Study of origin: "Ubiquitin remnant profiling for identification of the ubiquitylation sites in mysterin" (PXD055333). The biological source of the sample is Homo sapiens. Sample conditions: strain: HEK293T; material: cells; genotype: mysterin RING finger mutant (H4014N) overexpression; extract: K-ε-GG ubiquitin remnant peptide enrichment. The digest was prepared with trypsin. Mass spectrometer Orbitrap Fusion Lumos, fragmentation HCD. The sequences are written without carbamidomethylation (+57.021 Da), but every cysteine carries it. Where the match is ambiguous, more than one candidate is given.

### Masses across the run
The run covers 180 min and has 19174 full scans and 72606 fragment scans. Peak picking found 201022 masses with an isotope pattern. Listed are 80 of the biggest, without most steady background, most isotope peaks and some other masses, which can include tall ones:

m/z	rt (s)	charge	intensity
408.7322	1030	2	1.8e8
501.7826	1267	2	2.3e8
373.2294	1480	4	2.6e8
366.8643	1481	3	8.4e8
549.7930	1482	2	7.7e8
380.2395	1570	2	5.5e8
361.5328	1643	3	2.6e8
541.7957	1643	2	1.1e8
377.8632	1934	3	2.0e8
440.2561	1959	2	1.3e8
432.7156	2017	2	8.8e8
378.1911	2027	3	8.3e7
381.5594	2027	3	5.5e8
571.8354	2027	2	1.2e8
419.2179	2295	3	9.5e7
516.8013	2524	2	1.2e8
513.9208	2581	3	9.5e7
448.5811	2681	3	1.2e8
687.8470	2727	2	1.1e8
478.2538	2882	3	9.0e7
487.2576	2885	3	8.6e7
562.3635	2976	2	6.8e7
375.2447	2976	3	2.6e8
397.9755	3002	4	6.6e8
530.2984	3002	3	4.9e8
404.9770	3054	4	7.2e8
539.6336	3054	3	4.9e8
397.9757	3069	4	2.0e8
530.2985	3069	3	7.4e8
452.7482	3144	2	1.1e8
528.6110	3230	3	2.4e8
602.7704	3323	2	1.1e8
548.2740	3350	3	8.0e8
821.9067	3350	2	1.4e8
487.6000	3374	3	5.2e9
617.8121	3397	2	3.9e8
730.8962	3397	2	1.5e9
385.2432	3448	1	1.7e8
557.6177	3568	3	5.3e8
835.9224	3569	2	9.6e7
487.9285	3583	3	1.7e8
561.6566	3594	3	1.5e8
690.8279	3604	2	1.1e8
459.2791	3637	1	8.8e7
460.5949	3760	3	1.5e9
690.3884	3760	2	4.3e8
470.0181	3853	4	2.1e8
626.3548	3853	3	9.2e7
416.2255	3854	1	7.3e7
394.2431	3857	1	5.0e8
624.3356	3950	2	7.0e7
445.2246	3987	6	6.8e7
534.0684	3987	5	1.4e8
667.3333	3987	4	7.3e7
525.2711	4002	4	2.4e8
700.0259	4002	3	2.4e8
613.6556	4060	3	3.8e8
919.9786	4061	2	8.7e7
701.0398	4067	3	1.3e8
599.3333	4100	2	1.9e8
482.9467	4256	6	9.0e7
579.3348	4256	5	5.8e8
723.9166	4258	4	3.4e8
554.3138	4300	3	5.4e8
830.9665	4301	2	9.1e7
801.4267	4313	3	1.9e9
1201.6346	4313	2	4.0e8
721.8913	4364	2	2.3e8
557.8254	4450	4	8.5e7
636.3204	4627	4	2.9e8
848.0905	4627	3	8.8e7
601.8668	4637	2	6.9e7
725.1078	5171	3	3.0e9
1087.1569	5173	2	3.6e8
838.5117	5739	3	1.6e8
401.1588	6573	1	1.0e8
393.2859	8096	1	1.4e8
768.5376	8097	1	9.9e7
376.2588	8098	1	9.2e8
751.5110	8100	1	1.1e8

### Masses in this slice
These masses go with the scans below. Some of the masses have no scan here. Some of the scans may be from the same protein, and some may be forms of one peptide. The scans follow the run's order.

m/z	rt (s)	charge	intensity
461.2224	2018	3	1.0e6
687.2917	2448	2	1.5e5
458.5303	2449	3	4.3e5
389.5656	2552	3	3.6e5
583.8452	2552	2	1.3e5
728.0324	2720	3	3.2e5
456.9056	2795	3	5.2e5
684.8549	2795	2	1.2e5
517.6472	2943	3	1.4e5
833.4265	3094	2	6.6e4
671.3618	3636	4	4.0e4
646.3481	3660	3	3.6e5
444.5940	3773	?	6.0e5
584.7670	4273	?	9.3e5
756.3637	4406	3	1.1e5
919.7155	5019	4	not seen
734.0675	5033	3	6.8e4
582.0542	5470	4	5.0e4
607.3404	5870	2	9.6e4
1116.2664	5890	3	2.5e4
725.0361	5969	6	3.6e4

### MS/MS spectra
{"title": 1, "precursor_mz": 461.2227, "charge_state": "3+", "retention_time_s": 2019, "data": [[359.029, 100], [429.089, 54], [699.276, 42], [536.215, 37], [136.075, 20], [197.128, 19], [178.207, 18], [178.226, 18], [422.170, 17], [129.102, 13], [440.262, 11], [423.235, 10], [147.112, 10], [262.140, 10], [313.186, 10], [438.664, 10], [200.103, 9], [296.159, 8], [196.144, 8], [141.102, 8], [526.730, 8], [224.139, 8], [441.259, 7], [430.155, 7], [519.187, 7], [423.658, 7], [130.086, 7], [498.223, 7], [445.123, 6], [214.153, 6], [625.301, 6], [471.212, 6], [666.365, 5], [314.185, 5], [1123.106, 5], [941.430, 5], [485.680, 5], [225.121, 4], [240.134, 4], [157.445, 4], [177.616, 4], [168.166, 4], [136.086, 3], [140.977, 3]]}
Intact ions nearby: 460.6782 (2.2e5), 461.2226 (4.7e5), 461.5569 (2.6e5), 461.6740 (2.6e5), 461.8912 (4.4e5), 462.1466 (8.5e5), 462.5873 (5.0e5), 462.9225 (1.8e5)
Marked peaks:
147.112 → y(1)
262.140 → y(2)
422.170 → y(3)
536.215 → y(4)
699.276 → y(5)
471.212 → y(6) 2+
313.186 → b(3)
129.102 → y(1)-H2O
130.086 → y(1)-NH3
519.187 → y(4)-NH3
526.730 → y(7)-NH3 2+
224.139 → b(2)-H2O
225.121 → b(2)-NH3
296.159 → b(3)-NH3
423.235 → b(4)-H2O
666.365 → b(5)-NH3
214.153 → a(2)
136.075 → imm. Y
Ranked matches: {"QLAQK(+114.04)YNCDK": "99%"}

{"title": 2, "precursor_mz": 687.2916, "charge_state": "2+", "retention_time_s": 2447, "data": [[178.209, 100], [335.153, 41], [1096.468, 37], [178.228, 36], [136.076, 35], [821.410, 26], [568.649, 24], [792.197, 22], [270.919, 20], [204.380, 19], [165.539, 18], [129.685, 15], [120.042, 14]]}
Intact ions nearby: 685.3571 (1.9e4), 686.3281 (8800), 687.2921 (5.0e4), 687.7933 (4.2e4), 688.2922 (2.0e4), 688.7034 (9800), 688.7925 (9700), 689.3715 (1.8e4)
Marked peaks:
335.153 → y(2)
821.410 → y(5)
1096.468 → y(7)
136.076 → imm. Y
Ranked matches: {"YNCDK(+114.04)MICR": "90%"}

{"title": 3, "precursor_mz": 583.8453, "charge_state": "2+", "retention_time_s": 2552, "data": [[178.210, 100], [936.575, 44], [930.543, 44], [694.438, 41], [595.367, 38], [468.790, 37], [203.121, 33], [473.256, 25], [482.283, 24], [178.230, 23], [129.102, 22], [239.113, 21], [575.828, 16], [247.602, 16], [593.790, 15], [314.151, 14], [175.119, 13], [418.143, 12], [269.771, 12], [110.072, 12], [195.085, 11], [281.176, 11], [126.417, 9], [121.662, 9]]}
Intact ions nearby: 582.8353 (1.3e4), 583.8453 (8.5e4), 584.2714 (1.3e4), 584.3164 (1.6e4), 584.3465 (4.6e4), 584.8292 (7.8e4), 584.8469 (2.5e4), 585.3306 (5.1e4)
Marked peaks:
175.119 → y(1)
482.283 → y(4)
595.367 → y(5)
694.438 → y(6)
936.575 → y(7)
468.790 → y(7) 2+
473.256 → b(3)
203.121 → a(2)
110.072 → imm. H
Ranked matches: {"MVK(+114.04)VLLGHR": "99%"}

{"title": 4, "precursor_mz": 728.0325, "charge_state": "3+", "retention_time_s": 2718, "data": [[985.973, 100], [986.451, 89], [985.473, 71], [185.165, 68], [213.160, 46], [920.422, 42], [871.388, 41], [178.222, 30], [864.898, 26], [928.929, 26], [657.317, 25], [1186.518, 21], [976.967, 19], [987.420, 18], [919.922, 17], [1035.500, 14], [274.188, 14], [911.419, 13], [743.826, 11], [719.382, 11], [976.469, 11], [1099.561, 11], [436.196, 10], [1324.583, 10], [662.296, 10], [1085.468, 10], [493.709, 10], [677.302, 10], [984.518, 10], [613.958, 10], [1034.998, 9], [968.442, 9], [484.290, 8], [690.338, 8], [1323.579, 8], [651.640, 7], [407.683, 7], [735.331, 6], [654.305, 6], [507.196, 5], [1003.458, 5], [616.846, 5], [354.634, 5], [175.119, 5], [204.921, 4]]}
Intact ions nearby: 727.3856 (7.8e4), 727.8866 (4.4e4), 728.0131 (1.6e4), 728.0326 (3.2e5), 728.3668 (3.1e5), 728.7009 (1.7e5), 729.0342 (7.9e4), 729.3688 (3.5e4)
Marked peaks:
175.119 → y(1)
274.188 → y(2)
985.473 → y(17) 2+
657.317 → y(17) 3+
1034.998 → y(18) 2+
690.338 → y(18) 3+
213.160 → b(2)
1099.561 → b(11)
976.469 → y(17)-H2O 2+
185.165 → a(2)
976.967 → y(17)-H2O 2+ isotope
985.973 → y(17) 2+ isotope
1035.500 → y(18) 2+ isotope
Ranked matches: {"LVESADTPKASK(+114.04)GSYMEVR": "80%", "LVESADTPK(+114.04)ASKGSYMEVR": "10%"}

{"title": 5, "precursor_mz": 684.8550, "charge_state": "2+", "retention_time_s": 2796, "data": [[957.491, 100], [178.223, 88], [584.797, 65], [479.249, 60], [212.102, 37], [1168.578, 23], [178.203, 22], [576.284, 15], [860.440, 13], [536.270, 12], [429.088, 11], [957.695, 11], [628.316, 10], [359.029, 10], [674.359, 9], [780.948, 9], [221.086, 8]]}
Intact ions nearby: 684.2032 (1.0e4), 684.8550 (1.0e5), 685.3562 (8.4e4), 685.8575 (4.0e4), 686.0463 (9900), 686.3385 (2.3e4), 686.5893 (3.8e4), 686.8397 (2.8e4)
Marked peaks:
674.359 → y(4)
860.440 → y(5)
957.491 → y(6)
479.249 → y(6) 2+
536.270 → y(7) 2+
1168.578 → y(8)
584.797 → y(8) 2+
628.316 → y(9) 2+
576.284 → y(8)-NH3 2+
212.102 → internal PN
Ranked matches: {"LSPNPWQEK(+114.04)R": "99%"}

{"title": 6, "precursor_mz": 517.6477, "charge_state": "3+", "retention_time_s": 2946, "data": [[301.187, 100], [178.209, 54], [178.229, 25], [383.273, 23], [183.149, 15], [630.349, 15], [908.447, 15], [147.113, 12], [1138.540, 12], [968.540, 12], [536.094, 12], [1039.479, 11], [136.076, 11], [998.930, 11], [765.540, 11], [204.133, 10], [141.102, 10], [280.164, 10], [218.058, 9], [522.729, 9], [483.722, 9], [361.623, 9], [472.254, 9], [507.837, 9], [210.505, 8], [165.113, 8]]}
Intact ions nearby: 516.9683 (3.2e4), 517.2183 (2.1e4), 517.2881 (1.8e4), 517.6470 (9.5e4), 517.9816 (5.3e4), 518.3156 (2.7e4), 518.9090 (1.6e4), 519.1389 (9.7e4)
Marked peaks:
147.113 → y(1)
204.133 → y(2)
301.187 → y(3)
630.349 → y(6)
968.540 → y(9)
Ranked matches: {"K(+114.04)VLKPIQLTDPGK": "70%", "KVLK(+114.04)PIQLTDPGK": "20%"}

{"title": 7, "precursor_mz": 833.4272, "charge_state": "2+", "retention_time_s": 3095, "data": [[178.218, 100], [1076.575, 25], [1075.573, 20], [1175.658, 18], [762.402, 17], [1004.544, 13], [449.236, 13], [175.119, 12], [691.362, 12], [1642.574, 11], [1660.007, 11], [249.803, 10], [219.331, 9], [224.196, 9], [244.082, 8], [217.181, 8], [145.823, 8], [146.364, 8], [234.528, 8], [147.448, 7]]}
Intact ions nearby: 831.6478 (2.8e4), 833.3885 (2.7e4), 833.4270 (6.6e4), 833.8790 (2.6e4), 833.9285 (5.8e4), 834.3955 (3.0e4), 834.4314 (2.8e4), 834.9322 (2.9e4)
Marked peaks:
175.119 → y(1)
449.236 → y(3)
691.362 → y(5)
762.402 → y(6)
1004.544 → y(7)
1075.573 → y(8)
1076.575 → y(8) isotope
Ranked matches: {"AFDSAVAK(+114.04)ALEHHR": "90%"}

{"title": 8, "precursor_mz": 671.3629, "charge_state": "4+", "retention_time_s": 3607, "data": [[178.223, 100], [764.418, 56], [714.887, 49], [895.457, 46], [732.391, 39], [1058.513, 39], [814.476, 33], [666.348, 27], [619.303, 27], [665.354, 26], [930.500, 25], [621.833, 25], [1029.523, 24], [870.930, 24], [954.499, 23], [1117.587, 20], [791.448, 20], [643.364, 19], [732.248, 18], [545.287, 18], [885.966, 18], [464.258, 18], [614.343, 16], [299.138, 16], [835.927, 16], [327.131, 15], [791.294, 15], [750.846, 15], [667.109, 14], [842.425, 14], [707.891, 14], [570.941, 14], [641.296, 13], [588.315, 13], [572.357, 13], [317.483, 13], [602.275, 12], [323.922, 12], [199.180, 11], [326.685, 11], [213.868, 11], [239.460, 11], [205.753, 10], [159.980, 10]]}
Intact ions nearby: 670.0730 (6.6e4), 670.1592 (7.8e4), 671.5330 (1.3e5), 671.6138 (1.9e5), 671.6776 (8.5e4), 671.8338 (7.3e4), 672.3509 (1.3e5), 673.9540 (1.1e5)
Marked peaks:
572.357 → y(5)
814.476 → y(7)
621.833 → y(10) 2+
665.354 → y(11) 2+
714.887 → y(12) 2+
764.418 → y(13) 2+
667.109 → prec-NH3 4+
Ranked matches: {"K(+114.04)VQAAQSEAKVVSQYHELVVQAR": "70%", "KVQAAQSEAK(+114.04)VVSQYHELVVQAR": "15%"}

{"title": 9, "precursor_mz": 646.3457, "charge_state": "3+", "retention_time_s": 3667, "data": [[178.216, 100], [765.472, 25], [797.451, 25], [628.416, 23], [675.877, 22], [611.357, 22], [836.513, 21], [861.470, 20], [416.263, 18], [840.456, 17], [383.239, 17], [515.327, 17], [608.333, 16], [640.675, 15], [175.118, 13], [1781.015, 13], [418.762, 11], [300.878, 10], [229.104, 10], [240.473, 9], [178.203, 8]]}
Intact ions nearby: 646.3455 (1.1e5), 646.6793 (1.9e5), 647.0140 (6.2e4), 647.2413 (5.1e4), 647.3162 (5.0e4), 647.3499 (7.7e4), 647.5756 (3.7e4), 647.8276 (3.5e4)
Marked peaks:
175.118 → y(1)
416.263 → y(4)
515.327 → y(5)
628.416 → y(6)
765.472 → y(7)
383.239 → y(7) 2+
836.513 → y(8)
418.762 → y(8) 2+
611.357 → y(12) 2+
675.877 → y(13) 2+
861.470 → y(15) 2+
608.333 → y(16) 3+
640.675 → prec-NH3 3+
Ranked matches: {"NTEK(+114.04)ENATVAHLVGALR": "99%"}

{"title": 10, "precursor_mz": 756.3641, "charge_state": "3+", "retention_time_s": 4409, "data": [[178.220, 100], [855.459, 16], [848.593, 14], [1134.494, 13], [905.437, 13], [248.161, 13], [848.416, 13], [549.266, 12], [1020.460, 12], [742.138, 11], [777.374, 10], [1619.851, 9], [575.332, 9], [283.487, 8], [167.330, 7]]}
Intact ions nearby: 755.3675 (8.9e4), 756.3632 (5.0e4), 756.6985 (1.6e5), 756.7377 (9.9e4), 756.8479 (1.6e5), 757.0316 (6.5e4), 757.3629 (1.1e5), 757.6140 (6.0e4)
Marked peaks:
248.161 → y(2)
549.266 → y(4)
777.374 → y(6)
848.416 → y(7)
905.437 → y(8)
1020.460 → y(9)
1134.494 → y(10)
Ranked matches: {"GNQK(+114.04)LIAMYNDGAEVWDTK": "90%"}

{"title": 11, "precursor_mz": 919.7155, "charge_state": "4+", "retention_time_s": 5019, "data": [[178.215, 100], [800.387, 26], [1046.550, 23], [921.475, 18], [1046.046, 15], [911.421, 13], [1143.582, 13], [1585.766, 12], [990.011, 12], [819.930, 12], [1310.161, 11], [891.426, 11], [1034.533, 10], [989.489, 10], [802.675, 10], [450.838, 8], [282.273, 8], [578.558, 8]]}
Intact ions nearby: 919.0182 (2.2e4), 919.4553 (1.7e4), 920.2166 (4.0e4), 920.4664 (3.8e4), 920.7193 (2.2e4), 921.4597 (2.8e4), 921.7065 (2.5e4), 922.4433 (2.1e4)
Marked peaks:
800.387 → y(8)
1585.766 → y(15)
819.930 → b(13) 2+
989.489 → b(16) 2+
1046.046 → b(17) 2+
911.421 → y(9)-NH3
1046.550 → b(17) 2+ isotope
Ranked matches: {"K(+114.04)LGQHAHPFFFTIPQNLPCSVTLQPGPEDTGK": "60%"}

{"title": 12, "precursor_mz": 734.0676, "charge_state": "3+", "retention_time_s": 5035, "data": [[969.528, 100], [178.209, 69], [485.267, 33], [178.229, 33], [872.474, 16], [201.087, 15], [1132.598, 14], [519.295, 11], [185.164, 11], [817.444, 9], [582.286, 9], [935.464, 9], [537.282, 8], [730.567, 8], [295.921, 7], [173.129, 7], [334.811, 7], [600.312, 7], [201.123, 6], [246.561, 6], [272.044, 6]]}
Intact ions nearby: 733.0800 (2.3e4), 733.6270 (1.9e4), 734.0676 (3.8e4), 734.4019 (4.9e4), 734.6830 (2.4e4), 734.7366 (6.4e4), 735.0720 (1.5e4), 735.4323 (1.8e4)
Marked peaks:
872.474 → y(7)
969.528 → y(8)
485.267 → y(8) 2+
1132.598 → y(9)
201.087 → b(2)
582.286 → b(6)-H2O
173.129 → internal LS-CO
201.123 → internal LS
519.295 → internal K(+114.04)LY
Ranked matches: {"EALSQALK(+114.04)LYPGNQVLWR": "60%"}

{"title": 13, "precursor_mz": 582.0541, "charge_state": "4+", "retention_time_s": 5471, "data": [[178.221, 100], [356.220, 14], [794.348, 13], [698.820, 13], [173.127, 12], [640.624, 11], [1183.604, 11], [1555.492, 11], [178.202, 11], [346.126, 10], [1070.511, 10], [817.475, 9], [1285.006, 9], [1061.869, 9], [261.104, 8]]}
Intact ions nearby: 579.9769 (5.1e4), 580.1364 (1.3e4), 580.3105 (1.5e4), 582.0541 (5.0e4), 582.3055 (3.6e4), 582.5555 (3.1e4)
Marked peaks:
794.348 → y(6)
1070.511 → y(8)
1183.604 → y(9)
173.127 → a(2)
Ranked matches: {"SILNK(+114.04)FIPDIYIYTDHMK": "60%"}

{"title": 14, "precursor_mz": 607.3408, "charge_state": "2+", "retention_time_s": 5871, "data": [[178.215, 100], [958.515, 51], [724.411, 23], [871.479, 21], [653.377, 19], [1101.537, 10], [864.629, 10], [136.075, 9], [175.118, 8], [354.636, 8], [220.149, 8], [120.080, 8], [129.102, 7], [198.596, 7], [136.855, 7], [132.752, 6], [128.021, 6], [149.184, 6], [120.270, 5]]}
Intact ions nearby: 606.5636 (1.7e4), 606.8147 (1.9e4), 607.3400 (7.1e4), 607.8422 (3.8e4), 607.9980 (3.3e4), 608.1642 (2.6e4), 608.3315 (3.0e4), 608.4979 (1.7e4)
Marked peaks:
175.118 → y(1)
653.377 → y(5)
724.411 → y(6)
871.479 → y(7)
958.515 → y(8)
120.080 → imm. F
Ranked matches: {"AALSFAFAFLR": "99%"}

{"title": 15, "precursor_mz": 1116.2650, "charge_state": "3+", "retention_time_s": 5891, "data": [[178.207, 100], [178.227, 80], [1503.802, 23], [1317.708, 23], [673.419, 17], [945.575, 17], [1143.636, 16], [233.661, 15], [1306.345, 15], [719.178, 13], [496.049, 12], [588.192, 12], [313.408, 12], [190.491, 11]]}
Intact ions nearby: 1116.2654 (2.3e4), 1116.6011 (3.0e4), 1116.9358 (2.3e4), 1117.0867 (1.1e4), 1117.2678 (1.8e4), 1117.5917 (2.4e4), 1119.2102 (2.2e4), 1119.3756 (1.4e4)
Marked peaks:
673.419 → y(7)
1143.636 → y(11)
1317.708 → y(13)
945.575 → b(7)
Ranked matches: {"LLISK(+114.04)LYPGESIGQTSDISSPELMGVGSLLK": "60%"}

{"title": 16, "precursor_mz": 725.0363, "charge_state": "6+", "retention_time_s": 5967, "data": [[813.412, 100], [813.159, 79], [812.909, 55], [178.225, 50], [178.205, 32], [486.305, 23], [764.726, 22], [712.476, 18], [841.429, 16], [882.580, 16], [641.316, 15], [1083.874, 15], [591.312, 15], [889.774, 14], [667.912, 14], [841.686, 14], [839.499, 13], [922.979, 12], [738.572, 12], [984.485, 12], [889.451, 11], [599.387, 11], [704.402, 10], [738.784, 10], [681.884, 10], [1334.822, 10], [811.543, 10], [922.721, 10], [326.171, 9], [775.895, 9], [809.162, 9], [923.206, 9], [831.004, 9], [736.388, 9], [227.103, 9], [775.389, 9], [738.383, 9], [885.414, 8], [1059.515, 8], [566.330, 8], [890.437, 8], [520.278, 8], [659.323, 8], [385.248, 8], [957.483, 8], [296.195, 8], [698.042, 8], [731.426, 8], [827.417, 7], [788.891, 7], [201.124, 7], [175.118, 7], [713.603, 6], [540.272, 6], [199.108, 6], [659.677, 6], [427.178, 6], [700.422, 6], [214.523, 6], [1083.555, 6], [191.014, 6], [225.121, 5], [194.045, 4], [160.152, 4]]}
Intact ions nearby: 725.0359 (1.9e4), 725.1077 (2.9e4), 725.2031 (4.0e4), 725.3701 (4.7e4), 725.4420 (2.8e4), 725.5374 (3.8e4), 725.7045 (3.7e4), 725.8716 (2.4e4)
Marked peaks:
175.118 → y(1)
520.278 → y(4)
591.312 → y(5)
704.402 → y(6)
566.330 → y(10) 2+
775.389 → y(14) 2+
1083.555 → y(29) 3+
659.323 → b(6)
885.414 → b(8)
984.485 → b(9)
225.121 → b(2)-H2O
427.178 → b(4)-H2O
540.272 → b(5)-H2O
641.316 → b(6)-H2O
775.895 → y(14) 2+ isotope
Ranked matches: {"ELDSITPEVLPGWKGMSVSDLADK(+114.04)LSTDDLNSLIAHAHR": "50%", "ELDSITPEVLPGWK(+114.04)GMSVSDLADKLSTDDLNSLIAHAHR": "40%"}

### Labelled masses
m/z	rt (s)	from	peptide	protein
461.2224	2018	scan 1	QLAQK(+114.04)YNCDK	UBA52
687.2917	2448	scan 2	YNCDK(+114.04)MICR	UBA52
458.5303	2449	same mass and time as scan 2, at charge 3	YNCDK(+114.04)MICR	UBA52
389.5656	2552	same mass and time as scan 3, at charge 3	MVK(+114.04)VLLGHR	HERC2
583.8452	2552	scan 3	MVK(+114.04)VLLGHR	HERC2
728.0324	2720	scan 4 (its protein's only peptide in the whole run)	LVESADTPKASK(+114.04)GSYMEVR (site uncertain)	ELFN1 (rests on one peptide)
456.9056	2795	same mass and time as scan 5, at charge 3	LSPNPWQEK(+114.04)R	HERC2
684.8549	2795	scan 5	LSPNPWQEK(+114.04)R	HERC2
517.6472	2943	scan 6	K(+114.04)VLKPIQLTDPGK (site uncertain)	RCL1
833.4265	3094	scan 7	AFDSAVAK(+114.04)ALEHHR	IMMT
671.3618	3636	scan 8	K(+114.04)VQAAQSEAKVVSQYHELVVQAR (site uncertain)	IMMT
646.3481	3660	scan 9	NTEK(+114.04)ENATVAHLVGALR	FADD
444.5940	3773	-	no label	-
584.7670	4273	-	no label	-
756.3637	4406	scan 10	GNQK(+114.04)LIAMYNDGAEVWDTK	WDR11
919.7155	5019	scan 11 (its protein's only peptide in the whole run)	K(+114.04)LGQHAHPFFFTIPQNLPCSVTLQPGPEDTGK (uncertain)	ARRB2, if the peptide is right (rests on one peptide)
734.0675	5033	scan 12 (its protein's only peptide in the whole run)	EALSQALK(+114.04)LYPGNQVLWR (uncertain)	NRDE2, if the peptide is right (rests on one peptide)
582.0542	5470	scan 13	SILNK(+114.04)FIPDIYIYTDHMK (uncertain)	RCL1, if the peptide is right
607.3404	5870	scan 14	AALSFAFAFLR	HERC2
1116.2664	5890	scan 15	LLISK(+114.04)LYPGESIGQTSDISSPELMGVGSLLK (uncertain)	HERC2, if the peptide is right
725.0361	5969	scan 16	ELDSITPEVLPGWKGMSVSDLADK(+114.04)LSTDDLNSLIAHAHR (site uncertain)	IMMT

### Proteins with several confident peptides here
- Scans 1 and 2: 2 peptides of Ubiquitin-ribosomal protein eL40 fusion protein (UBA52, P62987). These scans cover residues 84-97 of its 128 residues.
- Scans 3, 5 and 14: 3 peptides of E3 ubiquitin-protein ligase HERC2 (HERC2, O95714). These scans cover residues 199-209, 3144-3152 and 3461-3470 of its 4834 residues. Scan 15 may belong here too.
- Scans 7, 8 and 16: 3 peptides of MICOS complex subunit MIC60 (IMMT, Q16891). These scans cover residues 344-366, 372-410 and 444-457 of its 758 residues.